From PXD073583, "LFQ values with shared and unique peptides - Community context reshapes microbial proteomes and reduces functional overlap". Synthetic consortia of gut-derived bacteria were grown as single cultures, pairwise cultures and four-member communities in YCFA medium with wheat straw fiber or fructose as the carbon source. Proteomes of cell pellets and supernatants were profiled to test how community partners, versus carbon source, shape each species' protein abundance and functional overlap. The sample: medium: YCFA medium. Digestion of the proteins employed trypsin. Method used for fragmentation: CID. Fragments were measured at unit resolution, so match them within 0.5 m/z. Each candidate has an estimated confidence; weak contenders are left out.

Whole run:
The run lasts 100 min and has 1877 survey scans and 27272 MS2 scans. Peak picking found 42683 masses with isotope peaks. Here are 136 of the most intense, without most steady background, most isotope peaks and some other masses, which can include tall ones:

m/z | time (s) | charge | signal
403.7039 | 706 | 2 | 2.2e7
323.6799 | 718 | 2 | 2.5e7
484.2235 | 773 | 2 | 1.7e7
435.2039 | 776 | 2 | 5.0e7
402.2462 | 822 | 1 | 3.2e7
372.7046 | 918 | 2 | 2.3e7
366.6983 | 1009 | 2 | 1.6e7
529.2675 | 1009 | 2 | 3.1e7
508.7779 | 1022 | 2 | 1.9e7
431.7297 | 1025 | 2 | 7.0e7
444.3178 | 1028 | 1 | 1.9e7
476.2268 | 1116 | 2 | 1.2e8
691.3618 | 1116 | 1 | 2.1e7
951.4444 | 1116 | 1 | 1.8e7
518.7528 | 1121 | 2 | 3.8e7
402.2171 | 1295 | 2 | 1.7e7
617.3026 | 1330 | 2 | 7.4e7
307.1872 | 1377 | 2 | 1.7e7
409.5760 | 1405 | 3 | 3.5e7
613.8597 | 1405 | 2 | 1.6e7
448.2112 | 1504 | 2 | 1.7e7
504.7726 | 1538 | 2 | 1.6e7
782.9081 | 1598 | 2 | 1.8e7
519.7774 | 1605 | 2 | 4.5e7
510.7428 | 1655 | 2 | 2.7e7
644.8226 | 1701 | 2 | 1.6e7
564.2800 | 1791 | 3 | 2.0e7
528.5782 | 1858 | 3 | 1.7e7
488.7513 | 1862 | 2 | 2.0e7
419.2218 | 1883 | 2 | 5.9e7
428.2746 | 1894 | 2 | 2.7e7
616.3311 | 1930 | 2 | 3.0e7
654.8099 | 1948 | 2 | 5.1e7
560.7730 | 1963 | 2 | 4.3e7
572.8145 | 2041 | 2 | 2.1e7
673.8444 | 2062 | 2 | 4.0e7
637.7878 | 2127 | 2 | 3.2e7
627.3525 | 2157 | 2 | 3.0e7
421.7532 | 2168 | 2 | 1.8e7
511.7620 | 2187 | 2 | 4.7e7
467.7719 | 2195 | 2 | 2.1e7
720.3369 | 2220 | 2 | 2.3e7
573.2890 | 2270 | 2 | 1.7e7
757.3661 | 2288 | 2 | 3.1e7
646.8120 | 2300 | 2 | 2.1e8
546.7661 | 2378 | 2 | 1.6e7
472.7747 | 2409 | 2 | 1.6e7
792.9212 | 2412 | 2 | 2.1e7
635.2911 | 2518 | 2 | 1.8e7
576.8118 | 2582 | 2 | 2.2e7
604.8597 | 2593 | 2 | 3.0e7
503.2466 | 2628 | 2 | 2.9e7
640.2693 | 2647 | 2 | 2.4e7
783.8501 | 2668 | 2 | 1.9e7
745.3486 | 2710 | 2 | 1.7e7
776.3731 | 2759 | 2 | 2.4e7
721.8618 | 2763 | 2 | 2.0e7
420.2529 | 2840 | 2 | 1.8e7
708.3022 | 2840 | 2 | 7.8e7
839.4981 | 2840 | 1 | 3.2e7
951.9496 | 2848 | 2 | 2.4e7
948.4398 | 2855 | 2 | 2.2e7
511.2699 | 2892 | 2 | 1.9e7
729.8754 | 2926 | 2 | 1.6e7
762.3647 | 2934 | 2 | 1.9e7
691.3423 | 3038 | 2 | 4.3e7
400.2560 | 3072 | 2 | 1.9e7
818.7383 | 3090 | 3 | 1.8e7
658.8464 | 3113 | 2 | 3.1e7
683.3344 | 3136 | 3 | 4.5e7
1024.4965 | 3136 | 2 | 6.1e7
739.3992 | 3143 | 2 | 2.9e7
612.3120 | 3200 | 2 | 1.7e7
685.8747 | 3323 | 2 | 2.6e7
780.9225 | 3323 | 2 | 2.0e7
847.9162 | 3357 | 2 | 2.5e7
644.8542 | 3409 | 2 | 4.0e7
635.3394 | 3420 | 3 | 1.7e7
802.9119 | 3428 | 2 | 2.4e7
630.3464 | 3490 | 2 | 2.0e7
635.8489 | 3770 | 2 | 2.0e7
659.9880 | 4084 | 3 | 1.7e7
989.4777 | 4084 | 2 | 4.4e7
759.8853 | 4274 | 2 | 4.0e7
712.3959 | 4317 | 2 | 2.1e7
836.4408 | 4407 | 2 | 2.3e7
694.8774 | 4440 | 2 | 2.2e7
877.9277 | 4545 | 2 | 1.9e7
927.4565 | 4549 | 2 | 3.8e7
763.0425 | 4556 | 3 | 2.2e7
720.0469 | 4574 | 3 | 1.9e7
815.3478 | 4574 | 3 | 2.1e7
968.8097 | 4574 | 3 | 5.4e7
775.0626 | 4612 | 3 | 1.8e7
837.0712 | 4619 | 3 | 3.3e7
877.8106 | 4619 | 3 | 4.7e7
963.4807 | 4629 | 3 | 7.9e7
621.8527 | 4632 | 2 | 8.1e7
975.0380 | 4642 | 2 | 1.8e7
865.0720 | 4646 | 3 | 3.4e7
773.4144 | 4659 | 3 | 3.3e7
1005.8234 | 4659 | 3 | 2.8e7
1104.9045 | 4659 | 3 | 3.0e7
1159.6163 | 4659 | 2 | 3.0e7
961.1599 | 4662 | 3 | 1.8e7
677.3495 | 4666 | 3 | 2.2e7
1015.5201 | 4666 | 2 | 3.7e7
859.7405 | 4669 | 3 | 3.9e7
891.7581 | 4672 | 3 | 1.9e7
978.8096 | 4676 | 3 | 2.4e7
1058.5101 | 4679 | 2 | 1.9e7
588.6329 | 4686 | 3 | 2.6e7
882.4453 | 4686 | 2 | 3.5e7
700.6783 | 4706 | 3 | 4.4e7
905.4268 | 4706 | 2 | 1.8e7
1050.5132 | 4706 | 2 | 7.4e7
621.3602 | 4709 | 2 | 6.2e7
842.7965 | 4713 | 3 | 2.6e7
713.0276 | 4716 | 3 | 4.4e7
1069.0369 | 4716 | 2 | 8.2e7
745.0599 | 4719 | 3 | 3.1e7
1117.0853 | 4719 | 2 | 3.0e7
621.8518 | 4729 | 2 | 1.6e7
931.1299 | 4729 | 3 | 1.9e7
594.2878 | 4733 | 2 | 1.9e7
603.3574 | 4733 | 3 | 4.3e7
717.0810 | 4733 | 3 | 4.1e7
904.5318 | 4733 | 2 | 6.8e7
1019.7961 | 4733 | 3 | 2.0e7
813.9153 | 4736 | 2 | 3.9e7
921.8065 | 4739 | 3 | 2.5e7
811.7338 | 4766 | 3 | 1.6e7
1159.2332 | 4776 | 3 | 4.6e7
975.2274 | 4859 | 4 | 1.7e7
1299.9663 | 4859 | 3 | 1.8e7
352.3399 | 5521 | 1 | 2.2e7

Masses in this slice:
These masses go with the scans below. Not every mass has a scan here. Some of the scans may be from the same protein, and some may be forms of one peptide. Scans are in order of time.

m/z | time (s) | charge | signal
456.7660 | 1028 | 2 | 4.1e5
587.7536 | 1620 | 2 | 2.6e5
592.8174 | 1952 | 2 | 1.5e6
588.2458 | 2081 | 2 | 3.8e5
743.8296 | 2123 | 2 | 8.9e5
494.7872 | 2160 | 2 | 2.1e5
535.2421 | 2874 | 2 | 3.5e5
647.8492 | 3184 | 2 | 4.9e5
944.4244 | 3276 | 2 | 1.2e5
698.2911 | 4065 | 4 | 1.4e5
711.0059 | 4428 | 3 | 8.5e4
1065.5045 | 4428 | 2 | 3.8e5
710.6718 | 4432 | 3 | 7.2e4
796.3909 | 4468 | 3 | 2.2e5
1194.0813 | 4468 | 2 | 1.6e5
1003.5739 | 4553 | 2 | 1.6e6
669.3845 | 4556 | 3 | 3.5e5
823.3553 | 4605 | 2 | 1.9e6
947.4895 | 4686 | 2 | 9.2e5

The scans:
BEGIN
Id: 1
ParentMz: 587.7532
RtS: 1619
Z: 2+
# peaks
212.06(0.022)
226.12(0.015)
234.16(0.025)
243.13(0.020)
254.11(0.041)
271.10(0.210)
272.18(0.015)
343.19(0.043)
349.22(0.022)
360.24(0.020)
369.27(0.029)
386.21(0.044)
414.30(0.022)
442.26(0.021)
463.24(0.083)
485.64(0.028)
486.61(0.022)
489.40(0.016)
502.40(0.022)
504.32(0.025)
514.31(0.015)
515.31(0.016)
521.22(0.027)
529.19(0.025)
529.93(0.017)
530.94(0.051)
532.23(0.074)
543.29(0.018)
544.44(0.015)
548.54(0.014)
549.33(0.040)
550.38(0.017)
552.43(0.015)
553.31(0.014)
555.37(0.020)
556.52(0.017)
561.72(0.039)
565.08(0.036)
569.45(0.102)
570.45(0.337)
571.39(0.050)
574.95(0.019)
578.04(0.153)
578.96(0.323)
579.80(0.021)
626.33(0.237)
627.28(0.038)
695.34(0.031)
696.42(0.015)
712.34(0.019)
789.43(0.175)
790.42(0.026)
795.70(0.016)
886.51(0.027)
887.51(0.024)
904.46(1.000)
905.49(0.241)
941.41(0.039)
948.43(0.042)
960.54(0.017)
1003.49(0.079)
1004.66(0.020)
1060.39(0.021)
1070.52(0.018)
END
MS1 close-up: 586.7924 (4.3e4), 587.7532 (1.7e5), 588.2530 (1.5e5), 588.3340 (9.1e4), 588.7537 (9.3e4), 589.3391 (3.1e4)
Identified fragments: 904.46 y7, 578.96 parent-H2O++, 905.49 y7 iso1, 626.33 y5, 271.10 b3, 789.43 y6, 463.24 y4, 1003.49 y8, 532.23 b5-NH3, 530.94 y9++, 386.21 b4, 254.11 b3-NH3, 549.33 b5, 941.41 b8, 627.28 y5 iso1, 695.34 b6-NH3, 369.27 b4-NH3, 886.51 y7-H2O, 790.42 y6 iso1, 234.16 y2, 349.22 y3, 502.40 y8++, 1004.66 y8 iso1, 712.34 b6, 550.38 b5 iso1, 696.42 b6-NH3 iso1
Peptide matches:
#1 NGVDYYNDSK 99%

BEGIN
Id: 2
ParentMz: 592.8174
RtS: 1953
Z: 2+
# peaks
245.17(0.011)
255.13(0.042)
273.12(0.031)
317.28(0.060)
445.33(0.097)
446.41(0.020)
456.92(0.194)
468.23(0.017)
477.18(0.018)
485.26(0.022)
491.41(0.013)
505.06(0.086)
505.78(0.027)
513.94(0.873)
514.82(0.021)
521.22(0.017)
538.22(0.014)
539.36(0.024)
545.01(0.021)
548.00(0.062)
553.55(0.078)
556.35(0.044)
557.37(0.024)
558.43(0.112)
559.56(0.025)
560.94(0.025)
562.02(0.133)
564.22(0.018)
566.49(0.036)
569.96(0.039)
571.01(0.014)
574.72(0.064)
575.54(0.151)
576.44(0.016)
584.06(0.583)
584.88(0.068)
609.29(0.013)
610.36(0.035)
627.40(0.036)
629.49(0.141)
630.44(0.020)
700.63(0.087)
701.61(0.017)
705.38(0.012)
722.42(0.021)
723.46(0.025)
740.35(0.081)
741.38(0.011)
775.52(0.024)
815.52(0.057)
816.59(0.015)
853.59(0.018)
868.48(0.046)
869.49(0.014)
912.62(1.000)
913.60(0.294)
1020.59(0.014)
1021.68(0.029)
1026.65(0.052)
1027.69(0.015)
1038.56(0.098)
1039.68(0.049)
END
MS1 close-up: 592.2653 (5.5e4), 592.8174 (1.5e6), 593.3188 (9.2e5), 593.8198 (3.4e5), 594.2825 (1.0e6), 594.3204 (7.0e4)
Identified fragments: 912.62 y9, 513.94 y10++, 584.06 parent-H2O++, 913.60 y9 iso1, 456.92 y9++, 629.49 y6, 558.43 y5, 1038.56 b11, 445.33 y4, 700.63 y7, 505.06 y10-H2O++, 740.35 b8, 317.28 y3, 815.52 y8, 1026.65 y10, 1039.68 b11 iso1, 868.48 b9, 556.35 b6, 255.13 b3-H2O, 627.40 b7, 610.36 b7-NH3, 273.12 b3, 1021.68 b11-NH3, 559.56 y5 iso1, 723.46 b8-NH3, 539.36 b6-NH3, 485.26 b5, 722.42 b8-H2O, 630.44 y6 iso1, 446.41 y4 iso1, 701.61 y7 iso1, 816.59 y8 iso1, 1027.69 y10 iso1, 869.49 b9 iso1, 741.38 b8 iso1
Peptide matches:
#1 GTNPDAAIQGIK 99%

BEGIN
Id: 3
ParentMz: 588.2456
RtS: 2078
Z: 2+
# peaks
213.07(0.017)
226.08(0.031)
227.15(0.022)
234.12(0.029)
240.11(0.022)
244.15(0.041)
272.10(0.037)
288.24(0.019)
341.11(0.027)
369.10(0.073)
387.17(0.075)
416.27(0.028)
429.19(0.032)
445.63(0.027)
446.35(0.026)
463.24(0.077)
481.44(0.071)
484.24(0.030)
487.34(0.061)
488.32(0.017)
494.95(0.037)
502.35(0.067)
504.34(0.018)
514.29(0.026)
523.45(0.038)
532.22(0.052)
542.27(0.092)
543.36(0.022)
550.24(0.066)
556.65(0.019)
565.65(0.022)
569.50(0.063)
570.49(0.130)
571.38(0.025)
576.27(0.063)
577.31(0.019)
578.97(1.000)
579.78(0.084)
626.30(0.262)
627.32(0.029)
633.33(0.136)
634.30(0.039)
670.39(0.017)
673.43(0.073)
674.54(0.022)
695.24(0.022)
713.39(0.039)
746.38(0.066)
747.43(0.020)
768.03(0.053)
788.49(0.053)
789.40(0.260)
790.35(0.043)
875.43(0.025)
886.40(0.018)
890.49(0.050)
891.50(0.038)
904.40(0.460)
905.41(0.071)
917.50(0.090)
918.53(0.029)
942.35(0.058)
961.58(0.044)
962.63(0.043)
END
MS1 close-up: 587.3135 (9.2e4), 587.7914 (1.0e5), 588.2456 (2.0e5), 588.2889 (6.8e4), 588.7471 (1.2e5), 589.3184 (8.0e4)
Compared with scan 1, this peptide measures about 0.98 Da heavier. Shared peaks include that scan's y2, y4, y5, y6 and y7.
Identified fragments: 578.97 parent-H2O++, 904.40 y7, 626.30 y5, 789.40 y6, 463.24 y4, 387.17 b4, 369.10 b4-H2O, 905.41 y7 iso1, 550.24 b5, 942.35 b8, 532.22 b5-H2O, 790.35 y6 iso1, 244.15 a3, 713.39 b6, 272.10 b3, 234.12 y2, 627.32 y5 iso1, 695.24 b6-H2O, 886.40 y7-H2O
Peptide matches:
#1 N(+0.98)GVDYYNDSK 99%

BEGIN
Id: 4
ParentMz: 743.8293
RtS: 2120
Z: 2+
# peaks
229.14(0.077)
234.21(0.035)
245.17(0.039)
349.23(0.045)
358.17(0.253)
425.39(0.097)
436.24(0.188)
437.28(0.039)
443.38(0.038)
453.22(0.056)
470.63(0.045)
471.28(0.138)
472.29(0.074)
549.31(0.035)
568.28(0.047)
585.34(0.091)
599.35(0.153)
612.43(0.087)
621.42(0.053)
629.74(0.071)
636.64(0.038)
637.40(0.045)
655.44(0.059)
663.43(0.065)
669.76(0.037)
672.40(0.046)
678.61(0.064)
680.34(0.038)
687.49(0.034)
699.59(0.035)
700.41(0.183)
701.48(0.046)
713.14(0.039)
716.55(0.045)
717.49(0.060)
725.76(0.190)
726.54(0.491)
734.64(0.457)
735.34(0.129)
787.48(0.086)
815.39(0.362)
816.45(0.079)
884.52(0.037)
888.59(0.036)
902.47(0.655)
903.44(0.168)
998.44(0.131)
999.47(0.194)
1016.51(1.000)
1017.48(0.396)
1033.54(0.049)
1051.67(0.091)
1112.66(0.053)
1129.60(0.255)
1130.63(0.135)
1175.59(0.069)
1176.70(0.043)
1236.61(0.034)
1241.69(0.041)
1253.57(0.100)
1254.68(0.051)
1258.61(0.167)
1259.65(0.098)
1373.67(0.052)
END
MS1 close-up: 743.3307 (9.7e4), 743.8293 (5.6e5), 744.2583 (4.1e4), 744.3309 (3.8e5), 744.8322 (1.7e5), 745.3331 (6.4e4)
Identified fragments: 1016.51 y9, 902.47 y8, 734.64 parent-H2O++, 1017.48 y9 iso1, 815.39 y7, 1129.60 y10, 358.17 b3, 999.47 y9-NH3, 436.24 y4, 700.41 y6, 903.44 y8 iso1, 1258.61 y11, 599.35 y5, 471.28 b4, 1130.63 y10 iso1, 998.44 y9-H2O, 1253.57 b11, 1259.65 y11 iso1, 1051.67 b9, 585.34 b5, 787.48 b7, 816.45 y7 iso1, 229.14 b2, 629.74 y11++, 655.44 b6-NH3, 453.22 b4-H2O, 1373.67 y12, 1254.68 b11 iso1, 1033.54 b9-H2O, 568.28 b5-NH3, 672.40 b6, 701.48 y6 iso1, 349.23 y3, 437.28 y4 iso1, 443.38 a4, 884.52 y8-H2O, 888.59 b8, 234.21 y2, 1236.61 b11-NH3, 687.49 y12++
Peptide matches:
#1 IDELNSDTYSDSK 99%

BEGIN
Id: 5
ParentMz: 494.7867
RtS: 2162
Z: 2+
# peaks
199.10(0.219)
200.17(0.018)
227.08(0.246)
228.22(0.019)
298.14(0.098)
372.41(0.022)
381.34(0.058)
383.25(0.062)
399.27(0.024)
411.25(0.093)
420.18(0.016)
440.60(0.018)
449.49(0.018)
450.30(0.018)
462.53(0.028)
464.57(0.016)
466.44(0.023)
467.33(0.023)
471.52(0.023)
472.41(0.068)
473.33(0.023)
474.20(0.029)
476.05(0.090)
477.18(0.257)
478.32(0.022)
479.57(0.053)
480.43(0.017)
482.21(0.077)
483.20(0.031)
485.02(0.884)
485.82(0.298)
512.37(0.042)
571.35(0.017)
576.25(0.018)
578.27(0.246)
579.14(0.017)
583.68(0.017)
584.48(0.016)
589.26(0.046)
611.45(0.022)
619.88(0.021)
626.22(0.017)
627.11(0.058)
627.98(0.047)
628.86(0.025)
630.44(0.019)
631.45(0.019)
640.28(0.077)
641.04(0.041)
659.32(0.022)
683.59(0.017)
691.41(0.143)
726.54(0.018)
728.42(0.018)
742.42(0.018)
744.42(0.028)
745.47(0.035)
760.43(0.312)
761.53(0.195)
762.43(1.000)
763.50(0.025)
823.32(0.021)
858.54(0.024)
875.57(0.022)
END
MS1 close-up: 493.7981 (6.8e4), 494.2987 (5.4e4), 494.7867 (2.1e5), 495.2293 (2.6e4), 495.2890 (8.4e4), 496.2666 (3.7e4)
Identified fragments: 762.43 y8, 477.18 y5, 227.08 b2, 578.27 y6, 199.10 a2, 691.41 y7, 298.14 b3, 411.25 b4, 383.25 a4, 512.37 b5, 744.42 y8-H2O, 763.50 y8 iso1, 858.54 y9-NH3, 478.32 y5 iso1, 875.57 y9, 579.14 y6 iso1, 420.18 y4
Peptide matches:
#1 LIAITGTN(+0.98)GK 95%

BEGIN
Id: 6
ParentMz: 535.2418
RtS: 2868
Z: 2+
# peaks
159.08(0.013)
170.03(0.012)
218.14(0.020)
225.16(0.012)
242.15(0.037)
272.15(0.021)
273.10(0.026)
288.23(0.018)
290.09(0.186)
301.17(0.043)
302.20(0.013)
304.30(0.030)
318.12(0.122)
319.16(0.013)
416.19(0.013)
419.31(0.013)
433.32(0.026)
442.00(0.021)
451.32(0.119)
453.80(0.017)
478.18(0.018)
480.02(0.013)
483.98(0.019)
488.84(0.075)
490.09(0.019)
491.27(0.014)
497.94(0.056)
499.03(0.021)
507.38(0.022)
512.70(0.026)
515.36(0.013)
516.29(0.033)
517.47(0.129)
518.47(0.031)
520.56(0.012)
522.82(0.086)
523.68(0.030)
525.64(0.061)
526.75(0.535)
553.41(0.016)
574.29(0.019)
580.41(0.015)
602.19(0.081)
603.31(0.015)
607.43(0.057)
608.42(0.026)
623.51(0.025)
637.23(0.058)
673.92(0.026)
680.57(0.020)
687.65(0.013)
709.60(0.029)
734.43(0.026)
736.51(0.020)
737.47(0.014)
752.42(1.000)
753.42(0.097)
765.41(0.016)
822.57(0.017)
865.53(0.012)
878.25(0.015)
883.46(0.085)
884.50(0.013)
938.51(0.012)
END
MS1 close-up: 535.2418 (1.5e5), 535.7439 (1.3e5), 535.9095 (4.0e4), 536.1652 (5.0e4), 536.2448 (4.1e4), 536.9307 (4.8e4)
Identified fragments: nothing assigned
Peptide matches: unknown

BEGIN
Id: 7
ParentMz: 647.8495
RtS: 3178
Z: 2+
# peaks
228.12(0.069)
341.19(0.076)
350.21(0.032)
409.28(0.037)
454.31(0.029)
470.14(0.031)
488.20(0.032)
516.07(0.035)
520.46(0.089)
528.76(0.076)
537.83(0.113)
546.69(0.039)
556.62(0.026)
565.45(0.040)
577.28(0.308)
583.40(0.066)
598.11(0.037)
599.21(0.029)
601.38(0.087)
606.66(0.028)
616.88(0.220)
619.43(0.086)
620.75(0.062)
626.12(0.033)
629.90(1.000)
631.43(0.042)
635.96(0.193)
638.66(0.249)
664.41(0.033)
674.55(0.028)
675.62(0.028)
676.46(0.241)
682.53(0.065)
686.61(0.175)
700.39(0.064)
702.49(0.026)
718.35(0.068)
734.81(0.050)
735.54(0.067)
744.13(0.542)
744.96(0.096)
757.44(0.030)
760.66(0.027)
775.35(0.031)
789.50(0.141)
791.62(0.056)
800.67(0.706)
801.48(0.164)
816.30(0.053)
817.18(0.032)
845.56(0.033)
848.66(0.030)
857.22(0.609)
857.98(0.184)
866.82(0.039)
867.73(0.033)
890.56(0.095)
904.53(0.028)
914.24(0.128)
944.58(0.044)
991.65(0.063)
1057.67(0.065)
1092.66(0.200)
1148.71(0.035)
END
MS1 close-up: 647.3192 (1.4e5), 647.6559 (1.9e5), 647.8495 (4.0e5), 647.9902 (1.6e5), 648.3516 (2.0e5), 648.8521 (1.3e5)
Identified fragments: 577.28 y5, 638.66 parent-H2O++, 676.46 y6, 1092.66 y10, 789.50 y7, 537.83 y10-H2O++, 890.56 y8, 520.46 y4, 601.38 b6-H2O, 619.43 b6, 718.35 b7, 700.39 b7-H2O, 991.65 y9, 1148.71 b11, 488.20 b5-H2O, 775.35 b8, 757.44 b8-H2O, 904.53 b9
Peptide matches:
#1 TTTTTLVGEIMK 99%

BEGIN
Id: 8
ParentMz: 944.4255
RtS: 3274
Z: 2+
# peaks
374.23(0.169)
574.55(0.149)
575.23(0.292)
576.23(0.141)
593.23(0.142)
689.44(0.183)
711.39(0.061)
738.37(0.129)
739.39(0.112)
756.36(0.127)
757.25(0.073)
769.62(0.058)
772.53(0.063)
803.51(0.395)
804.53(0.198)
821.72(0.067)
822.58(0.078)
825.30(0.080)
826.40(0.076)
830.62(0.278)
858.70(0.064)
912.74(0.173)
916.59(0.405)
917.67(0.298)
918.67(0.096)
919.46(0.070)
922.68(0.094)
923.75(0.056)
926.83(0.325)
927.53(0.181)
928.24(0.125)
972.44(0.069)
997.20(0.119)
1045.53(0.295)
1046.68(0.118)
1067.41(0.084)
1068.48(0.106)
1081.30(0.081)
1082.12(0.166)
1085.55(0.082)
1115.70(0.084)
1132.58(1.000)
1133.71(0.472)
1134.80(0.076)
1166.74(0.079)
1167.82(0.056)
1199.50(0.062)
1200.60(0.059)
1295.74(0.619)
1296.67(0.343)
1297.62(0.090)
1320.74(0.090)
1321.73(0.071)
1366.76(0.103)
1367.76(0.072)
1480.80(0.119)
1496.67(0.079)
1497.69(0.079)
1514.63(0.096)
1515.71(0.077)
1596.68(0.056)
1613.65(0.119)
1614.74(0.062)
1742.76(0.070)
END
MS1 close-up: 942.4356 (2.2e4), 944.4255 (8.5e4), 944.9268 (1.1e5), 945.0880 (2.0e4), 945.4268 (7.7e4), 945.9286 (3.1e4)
Identified fragments: nothing assigned
Peptide matches: unknown

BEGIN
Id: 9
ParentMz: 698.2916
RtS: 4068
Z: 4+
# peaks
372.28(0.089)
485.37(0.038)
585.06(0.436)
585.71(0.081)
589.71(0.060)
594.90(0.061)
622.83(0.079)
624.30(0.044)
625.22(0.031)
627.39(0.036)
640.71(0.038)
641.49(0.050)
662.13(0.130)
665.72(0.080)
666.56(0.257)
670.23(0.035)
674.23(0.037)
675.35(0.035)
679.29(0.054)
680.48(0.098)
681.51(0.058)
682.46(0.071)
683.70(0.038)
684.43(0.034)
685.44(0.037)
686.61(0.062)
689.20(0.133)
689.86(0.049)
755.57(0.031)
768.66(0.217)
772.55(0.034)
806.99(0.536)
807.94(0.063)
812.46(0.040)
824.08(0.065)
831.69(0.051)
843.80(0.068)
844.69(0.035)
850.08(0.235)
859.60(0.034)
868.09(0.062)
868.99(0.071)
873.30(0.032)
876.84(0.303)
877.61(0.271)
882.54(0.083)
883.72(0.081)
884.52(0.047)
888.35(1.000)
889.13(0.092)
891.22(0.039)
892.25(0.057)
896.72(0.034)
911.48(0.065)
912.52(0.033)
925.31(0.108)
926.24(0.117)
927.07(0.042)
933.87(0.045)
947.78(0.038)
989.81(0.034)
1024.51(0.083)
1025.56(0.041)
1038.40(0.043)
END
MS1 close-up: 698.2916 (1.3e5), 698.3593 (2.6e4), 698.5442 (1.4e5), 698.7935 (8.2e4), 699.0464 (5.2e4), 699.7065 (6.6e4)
Identified fragments: nothing assigned
Peptide matches: no confident match

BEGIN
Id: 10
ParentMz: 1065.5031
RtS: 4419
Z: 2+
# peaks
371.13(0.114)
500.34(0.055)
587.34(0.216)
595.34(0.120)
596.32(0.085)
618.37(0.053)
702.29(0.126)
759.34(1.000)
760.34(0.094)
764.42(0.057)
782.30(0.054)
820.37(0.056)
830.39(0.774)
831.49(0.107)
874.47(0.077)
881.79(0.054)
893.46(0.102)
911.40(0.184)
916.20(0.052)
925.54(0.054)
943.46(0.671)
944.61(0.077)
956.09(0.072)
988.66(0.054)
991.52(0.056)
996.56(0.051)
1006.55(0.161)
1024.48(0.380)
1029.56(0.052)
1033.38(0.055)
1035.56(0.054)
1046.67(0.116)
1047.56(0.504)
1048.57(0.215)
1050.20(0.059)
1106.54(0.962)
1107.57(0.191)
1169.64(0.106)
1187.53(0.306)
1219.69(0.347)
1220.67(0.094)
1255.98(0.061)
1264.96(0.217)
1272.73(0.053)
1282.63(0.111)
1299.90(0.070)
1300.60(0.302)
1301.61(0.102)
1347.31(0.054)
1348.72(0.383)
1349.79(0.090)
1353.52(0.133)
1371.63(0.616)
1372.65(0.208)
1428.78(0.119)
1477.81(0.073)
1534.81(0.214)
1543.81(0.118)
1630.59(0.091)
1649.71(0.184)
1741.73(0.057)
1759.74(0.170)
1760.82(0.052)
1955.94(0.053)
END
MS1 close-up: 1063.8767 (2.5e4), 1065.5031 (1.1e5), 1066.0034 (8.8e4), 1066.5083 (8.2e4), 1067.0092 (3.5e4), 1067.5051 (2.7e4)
Identified fragments: 759.34 y7, 1106.54 y10, 830.39 y8, 943.46 y9, 1371.63 b12, 1348.72 y12, 1024.48 b9, 1219.69 y11, 1187.53 b10, 1300.60 b11, 587.34 y5, 1534.81 y14, 1372.65 b12 iso1, 1107.57 y10 iso1, 911.40 b8, 1649.71 y15, 1759.74 b16, 1006.55 b9-H2O, 1353.52 b12-H2O, 702.29 y6, 1428.78 b13, 1543.81 b14, 371.13 y3, 1282.63 b11-H2O, 831.49 y8 iso1, 1169.64 b10-H2O, 1301.61 b11 iso1, 893.46 b8-H2O, 760.34 y7 iso1, 1220.67 y11 iso1, 1630.59 b15, 1349.79 y12 iso1, 596.32 b5, 944.61 y9 iso1, 1477.81 y13, 1741.73 b16-H2O, 764.42 b7-H2O, 500.34 y4, 782.30 b7, 925.54 y9-H2O, 881.79 y16++, 1955.94 b18, 1272.73 a11, 1760.82 b16 iso1, 996.56 a9
Peptide matches:
#1 GFYLDGEEIYLAGDSEPVR 99%

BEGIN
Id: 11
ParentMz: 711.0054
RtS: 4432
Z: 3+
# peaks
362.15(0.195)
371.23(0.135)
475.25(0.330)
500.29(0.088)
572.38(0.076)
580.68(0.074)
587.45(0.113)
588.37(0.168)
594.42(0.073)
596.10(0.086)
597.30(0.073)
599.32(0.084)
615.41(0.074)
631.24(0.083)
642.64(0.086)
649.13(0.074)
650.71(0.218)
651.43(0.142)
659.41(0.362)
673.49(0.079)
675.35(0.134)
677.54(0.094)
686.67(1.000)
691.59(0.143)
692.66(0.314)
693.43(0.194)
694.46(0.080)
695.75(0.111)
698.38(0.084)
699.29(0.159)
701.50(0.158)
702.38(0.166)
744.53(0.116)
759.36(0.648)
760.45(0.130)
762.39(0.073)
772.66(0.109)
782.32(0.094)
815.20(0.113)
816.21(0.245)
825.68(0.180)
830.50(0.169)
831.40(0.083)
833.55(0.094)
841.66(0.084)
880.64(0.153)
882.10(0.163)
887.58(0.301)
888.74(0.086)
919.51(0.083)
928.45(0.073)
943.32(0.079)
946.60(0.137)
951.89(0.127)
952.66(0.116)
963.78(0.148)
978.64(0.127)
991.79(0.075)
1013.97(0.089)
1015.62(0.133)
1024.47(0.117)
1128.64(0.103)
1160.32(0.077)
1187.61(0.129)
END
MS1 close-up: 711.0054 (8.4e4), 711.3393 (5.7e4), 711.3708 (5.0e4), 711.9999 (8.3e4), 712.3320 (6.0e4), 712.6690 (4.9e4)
Identified fragments: 686.67 b12++, 759.36 y7, 650.71 b11++, 825.68 y15++, 830.50 y8, 702.38 y6, 882.10 y16++, 880.64 b16++, 963.78 y17++, 371.23 y3, 760.45 y7 iso1, 1187.61 b10, 978.64 b18++, 1024.47 b9, 587.45 y5, 772.66 b14++, 677.54 b12-H2O++, 782.32 b7, 500.29 y4, 596.10 b5, 831.40 y8 iso1, 943.32 y9, 594.42 b10++
Peptide matches:
#1 GFYLDGEEIYLAGDSEPVR with an M+1 precursor 99%

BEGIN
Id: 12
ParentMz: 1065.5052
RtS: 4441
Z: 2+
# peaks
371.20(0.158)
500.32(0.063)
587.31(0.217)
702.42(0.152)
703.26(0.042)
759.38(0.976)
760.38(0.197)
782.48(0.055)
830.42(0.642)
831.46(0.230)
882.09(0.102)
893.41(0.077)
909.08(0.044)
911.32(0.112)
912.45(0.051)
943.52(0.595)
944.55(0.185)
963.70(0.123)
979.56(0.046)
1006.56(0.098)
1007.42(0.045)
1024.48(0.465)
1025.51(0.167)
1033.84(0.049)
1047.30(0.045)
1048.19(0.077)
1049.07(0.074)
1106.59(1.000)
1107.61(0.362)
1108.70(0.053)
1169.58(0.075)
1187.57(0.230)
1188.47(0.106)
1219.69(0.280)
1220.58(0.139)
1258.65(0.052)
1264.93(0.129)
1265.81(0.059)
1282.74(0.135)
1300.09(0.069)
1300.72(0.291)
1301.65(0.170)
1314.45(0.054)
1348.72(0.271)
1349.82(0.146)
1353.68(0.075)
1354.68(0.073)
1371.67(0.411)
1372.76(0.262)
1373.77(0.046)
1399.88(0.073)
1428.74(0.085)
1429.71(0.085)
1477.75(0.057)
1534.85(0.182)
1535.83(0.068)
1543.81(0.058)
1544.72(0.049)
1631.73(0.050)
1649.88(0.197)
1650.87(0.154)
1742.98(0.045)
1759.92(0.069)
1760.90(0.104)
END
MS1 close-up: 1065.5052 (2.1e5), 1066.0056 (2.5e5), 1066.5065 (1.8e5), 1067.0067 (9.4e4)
The same precursor as scan 10 and at about the same time. The peaks in common include scan 10's y9, y10, y11, y12, y13, y14, y15 and y16++.
Identified fragments: 1106.59 y10, 759.38 y7, 830.42 y8, 943.52 y9, 1024.48 b9, 1371.67 b12, 1107.61 y10 iso1, 1300.72 b11, 1219.69 y11, 1348.72 y12, 1372.76 b12 iso1, 831.46 y8 iso1, 1187.57 b10, 587.31 y5, 1649.88 y15, 760.38 y7 iso1, 944.55 y9 iso1, 1534.85 y14, 1301.65 b11 iso1, 1025.51 b9 iso1, 371.20 y3, 1650.87 y15 iso1, 702.42 y6, 1349.82 y12 iso1, 1220.58 y11 iso1, 1282.74 b11-H2O, 963.70 y17++, 911.32 b8, 1188.47 b10 iso1, 882.09 y16++, 1006.56 b9-H2O, 1428.74 b13, 1429.71 b13 iso1, 893.41 b8-H2O, 1169.58 b10-H2O, 1353.68 b12-H2O, 1759.92 b16, 1535.83 y14 iso1, 500.32 y4, 1543.81 b14, 1477.75 y13, 782.48 b7, 912.45 b8 iso1, 1631.73 y15-H2O, 1544.72 b14 iso1, 1007.42 b9-H2O iso1, 703.26 y6 iso1
Peptide matches:
#1 GFYLDGEEIYLAGDSEPVR 99%

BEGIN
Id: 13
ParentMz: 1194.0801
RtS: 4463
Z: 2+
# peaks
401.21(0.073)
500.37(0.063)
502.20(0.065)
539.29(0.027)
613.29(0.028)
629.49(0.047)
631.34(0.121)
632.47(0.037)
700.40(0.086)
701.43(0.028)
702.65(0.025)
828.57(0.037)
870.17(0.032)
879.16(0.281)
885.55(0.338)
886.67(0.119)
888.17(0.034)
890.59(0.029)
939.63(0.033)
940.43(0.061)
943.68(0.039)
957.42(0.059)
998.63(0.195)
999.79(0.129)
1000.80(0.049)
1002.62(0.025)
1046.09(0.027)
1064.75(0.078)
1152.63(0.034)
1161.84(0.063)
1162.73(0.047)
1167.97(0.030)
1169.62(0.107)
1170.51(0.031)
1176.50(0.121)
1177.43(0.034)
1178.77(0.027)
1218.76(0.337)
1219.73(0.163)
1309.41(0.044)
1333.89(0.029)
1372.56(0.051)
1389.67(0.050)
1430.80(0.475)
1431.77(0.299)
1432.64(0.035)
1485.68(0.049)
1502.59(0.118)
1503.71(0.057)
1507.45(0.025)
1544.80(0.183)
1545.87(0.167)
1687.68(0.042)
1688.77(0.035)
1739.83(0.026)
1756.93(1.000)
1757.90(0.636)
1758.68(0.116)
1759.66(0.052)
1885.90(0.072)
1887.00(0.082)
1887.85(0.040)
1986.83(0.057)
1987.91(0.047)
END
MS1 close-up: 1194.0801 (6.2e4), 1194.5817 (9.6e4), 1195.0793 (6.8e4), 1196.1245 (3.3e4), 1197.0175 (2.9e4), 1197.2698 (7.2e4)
Identified fragments: 1756.93 y16, 1757.90 y16 iso1, 1430.80 y13, 885.55 y8, 1218.76 y11, 1431.77 y13 iso1, 879.16 y16++, 998.63 y9, 1544.80 y14, 1545.87 y14 iso1, 1219.73 y11 iso1, 999.79 y9 iso1, 631.34 b5, 886.67 y8 iso1, 1502.59 b13, 1169.62 b10, 700.40 y6, 1887.00 y17 iso1, 1064.75 y19++, 401.21 y3, 1885.90 y17, 502.20 b4, 500.37 y4, 940.43 b8-NH3, 957.42 b8, 1986.83 b18, 1503.71 b13 iso1, 1372.56 b12-NH3, 1389.67 b12, 1485.68 b13-NH3, 629.49 y5, 1987.91 b18 iso1, 1687.68 b15, 1887.85 b17, 943.68 y17++, 828.57 y7, 632.47 b5 iso1, 1688.77 b15 iso1, 1170.51 b10 iso1, 613.29 b5-H2O, 701.43 y6 iso1, 1739.83 y16-NH3
Peptide matches:
#1 MQELEPDNPDGYLGQAEVLIR 99%

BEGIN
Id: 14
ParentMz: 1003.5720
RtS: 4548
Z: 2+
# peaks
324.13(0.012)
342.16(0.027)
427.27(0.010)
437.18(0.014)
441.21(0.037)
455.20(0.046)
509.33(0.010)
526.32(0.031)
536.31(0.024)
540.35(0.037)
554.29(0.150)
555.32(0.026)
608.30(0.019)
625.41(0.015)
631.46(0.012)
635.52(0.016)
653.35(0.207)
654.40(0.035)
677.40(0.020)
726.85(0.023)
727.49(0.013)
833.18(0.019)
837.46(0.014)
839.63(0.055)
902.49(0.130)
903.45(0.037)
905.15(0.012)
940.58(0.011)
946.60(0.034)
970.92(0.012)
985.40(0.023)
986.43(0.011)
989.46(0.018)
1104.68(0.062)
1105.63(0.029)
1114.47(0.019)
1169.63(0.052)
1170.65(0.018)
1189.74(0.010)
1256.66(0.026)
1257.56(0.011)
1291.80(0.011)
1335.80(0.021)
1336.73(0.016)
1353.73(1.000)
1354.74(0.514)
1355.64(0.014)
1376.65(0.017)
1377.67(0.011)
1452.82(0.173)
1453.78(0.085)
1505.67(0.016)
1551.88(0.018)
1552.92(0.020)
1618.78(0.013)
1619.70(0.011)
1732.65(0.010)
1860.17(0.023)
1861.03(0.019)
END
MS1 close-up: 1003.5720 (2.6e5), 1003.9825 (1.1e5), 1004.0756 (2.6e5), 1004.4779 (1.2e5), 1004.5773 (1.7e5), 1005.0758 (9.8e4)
Identified fragments: 1353.73 y13, 1354.74 y13 iso1, 653.35 b6, 1452.82 y14, 554.29 b5, 902.49 y8, 1453.78 y14 iso1, 1104.68 b11, 1169.63 y11, 455.20 b4, 903.45 y8 iso1, 654.40 b6 iso1, 526.32 a5, 1105.63 b11 iso1, 342.16 b3, 555.32 b5 iso1, 1256.66 y12, 536.31 b5-H2O, 726.85 y14++, 1335.80 y13-H2O, 1170.65 y11 iso1, 1257.56 y12 iso1
Peptide matches:
#1 EIVLVVPSPAVPLDTDTIK 99%

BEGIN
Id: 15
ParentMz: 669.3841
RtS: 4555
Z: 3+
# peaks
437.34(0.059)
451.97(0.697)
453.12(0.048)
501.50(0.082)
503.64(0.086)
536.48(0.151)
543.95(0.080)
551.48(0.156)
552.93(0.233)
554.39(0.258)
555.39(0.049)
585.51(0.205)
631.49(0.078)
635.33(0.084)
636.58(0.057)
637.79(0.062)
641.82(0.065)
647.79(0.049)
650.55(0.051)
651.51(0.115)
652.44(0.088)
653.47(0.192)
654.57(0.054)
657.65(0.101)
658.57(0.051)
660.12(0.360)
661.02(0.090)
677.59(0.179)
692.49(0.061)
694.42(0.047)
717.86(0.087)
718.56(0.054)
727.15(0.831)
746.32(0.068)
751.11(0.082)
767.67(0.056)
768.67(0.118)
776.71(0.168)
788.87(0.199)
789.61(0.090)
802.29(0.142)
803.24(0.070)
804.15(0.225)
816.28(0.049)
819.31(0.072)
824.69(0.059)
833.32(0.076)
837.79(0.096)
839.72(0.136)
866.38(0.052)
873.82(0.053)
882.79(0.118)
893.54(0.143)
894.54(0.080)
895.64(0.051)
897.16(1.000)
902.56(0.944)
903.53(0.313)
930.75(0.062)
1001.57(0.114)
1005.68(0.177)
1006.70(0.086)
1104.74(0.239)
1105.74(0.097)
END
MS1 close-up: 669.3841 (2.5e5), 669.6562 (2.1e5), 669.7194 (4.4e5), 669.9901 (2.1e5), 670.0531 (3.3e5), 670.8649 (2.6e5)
Same neutral mass as scan 14, at another charge and at about the same time. Shared peaks include scan 14's b5, b6, b11, y8 and y14++.
Identified fragments: 902.56 y8, 727.15 y14++, 451.97 y8++, 903.53 y8 iso1, 554.39 b5, 1104.74 b11, 552.93 b11++, 585.51 y11++, 653.47 b6, 677.59 y13++, 1005.68 b10, 776.71 y15++, 882.79 y17++, 1001.57 y9, 1105.74 b11 iso1, 1006.70 b10 iso1, 503.64 b10++, 501.50 y9++, 543.95 b11-H2O++, 692.49 y6, 437.34 b4-H2O, 654.57 b6 iso1, 555.39 b5 iso1
Peptide matches:
#1 EIVLVVPSPAVPLDTDTIK 99%

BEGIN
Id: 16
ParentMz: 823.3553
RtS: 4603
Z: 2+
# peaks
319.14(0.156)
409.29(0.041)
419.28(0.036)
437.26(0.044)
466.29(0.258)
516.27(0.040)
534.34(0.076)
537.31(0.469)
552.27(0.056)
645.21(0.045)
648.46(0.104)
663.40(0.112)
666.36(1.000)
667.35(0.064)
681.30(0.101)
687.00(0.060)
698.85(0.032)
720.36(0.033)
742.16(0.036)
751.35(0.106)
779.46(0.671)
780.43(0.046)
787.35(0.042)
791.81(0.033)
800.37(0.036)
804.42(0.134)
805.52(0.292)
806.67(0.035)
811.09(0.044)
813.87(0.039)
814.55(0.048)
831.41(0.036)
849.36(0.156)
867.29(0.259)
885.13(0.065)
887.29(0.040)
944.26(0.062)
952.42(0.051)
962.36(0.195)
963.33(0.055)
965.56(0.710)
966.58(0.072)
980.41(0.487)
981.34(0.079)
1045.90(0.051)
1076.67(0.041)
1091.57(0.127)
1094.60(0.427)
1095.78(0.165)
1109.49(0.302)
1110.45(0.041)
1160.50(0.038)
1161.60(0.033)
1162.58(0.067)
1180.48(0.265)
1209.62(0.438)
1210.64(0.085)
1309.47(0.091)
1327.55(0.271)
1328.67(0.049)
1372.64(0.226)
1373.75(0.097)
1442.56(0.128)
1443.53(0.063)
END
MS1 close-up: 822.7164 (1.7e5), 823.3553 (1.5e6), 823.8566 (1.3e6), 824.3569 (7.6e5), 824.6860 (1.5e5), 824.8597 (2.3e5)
Identified fragments: 666.36 y6, 965.56 y8, 779.46 y7, 980.41 b8, 537.31 y5, 1209.62 y10, 1094.60 y9, 1109.49 b9, 1327.55 b11, 1180.48 b10, 867.29 b7, 466.29 y4, 1372.64 y11, 962.36 b8-H2O, 1095.78 y9 iso1, 319.14 y3, 849.36 b7-H2O, 1442.56 b12, 1091.57 b9-H2O, 663.40 b6-H2O, 751.35 y12++, 681.30 b6, 1373.75 y11 iso1, 1309.47 b11-H2O, 1210.64 y10 iso1, 981.34 b8 iso1, 534.34 b5-H2O, 966.58 y8 iso1, 1162.58 b10-H2O, 667.35 y6 iso1, 1443.53 b12 iso1, 687.00 y11++, 552.27 b5, 963.33 b8-H2O iso1, 952.42 a8, 1328.67 b11 iso1, 814.55 parent-H2O++, 780.43 y7 iso1, 437.26 b4, 1110.45 b9 iso1, 409.29 a4, 1076.67 y9-H2O, 419.28 b4-H2O
Peptide matches:
#1 GSEYDEWIEAFDGK 99%

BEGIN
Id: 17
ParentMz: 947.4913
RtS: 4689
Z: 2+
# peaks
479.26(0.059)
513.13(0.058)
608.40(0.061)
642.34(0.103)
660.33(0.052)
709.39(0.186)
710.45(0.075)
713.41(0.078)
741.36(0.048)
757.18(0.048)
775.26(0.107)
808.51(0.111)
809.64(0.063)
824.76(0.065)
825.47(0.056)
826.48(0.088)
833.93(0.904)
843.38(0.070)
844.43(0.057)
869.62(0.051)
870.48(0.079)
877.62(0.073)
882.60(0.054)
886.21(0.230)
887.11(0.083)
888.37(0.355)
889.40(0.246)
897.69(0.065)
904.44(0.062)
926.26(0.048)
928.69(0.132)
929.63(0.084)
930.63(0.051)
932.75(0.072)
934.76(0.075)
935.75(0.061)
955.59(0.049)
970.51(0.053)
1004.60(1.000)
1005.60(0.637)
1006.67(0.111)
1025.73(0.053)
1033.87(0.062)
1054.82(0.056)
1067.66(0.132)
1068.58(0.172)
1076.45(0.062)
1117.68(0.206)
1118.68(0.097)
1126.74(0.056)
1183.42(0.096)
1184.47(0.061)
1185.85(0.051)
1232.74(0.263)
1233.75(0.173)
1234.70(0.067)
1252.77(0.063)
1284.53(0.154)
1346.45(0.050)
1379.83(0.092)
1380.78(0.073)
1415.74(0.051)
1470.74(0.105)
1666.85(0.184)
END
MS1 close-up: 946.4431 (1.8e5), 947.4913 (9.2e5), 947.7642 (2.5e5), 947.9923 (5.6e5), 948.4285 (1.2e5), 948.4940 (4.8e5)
Identified fragments: 833.93 y14++, 1666.85 y14, 1068.58 y9 or b9, 1284.53 y11, 808.51 b7-H2O or y7-H2O, 1470.74 y12, 642.34 y5, 826.48 y7 or b7, 713.41 y6, 1252.77 b11, 479.26 y4, 1415.74 b12, 955.59 y8
Peptide matches:
#1 NIPVWSEIELAYNFAK 99%

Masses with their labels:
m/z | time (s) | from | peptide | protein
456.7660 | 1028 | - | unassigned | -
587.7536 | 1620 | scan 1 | NGVDYYNDSK | murD
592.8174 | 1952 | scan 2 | GTNPDAAIQGIK | murD
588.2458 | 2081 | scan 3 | N(+0.98)GVDYYNDSK | murD
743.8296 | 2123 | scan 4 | IDELNSDTYSDSK | Uncharacterized protein (A0A1M5SUX1)
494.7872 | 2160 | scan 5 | LIAITGTN(+0.98)GK | murD
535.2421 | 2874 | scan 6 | unassigned | -
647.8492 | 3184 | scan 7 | TTTTTLVGEIMK | murD
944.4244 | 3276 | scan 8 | unassigned | -
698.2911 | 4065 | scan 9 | unassigned | -
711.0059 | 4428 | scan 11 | GFYLDGEEIYLAGDSEPVR with an M+1 precursor | murD
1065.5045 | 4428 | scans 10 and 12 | GFYLDGEEIYLAGDSEPVR | murD
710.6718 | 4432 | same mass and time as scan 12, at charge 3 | GFYLDGEEIYLAGDSEPVR | murD
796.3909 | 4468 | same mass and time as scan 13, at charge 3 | MQELEPDNPDGYLGQAEVLIR | Uncharacterized protein (A0A1M5SUX1)
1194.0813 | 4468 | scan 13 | MQELEPDNPDGYLGQAEVLIR | Uncharacterized protein (A0A1M5SUX1)
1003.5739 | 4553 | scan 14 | EIVLVVPSPAVPLDTDTIK | murD
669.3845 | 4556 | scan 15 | EIVLVVPSPAVPLDTDTIK | murD
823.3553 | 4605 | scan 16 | GSEYDEWIEAFDGK | murD
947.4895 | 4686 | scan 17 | NIPVWSEIELAYNFAK | murD

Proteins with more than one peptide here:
- Scans 1, 2, 3, 5, 7, 10, 11, 12, 14, 15, 16 and 17: 8 peptides of UDP-N-acetylmuramoylalanine--D-glutamate ligase (murD, A0A1M5TUS8, Butyrivibrio fibrisolvens). These scans cover residues 70-88, 94-109, 112-133, 250-268, 324-345 and 361-374 of its 452 residues.
- Scans 4 and 13: 2 peptides of Uncharacterized protein (SAMN02745229_00408, A0A1M5SUX1, Butyrivibrio fibrisolvens). These scans cover residues 133-153 and 301-313 of its 471 residues.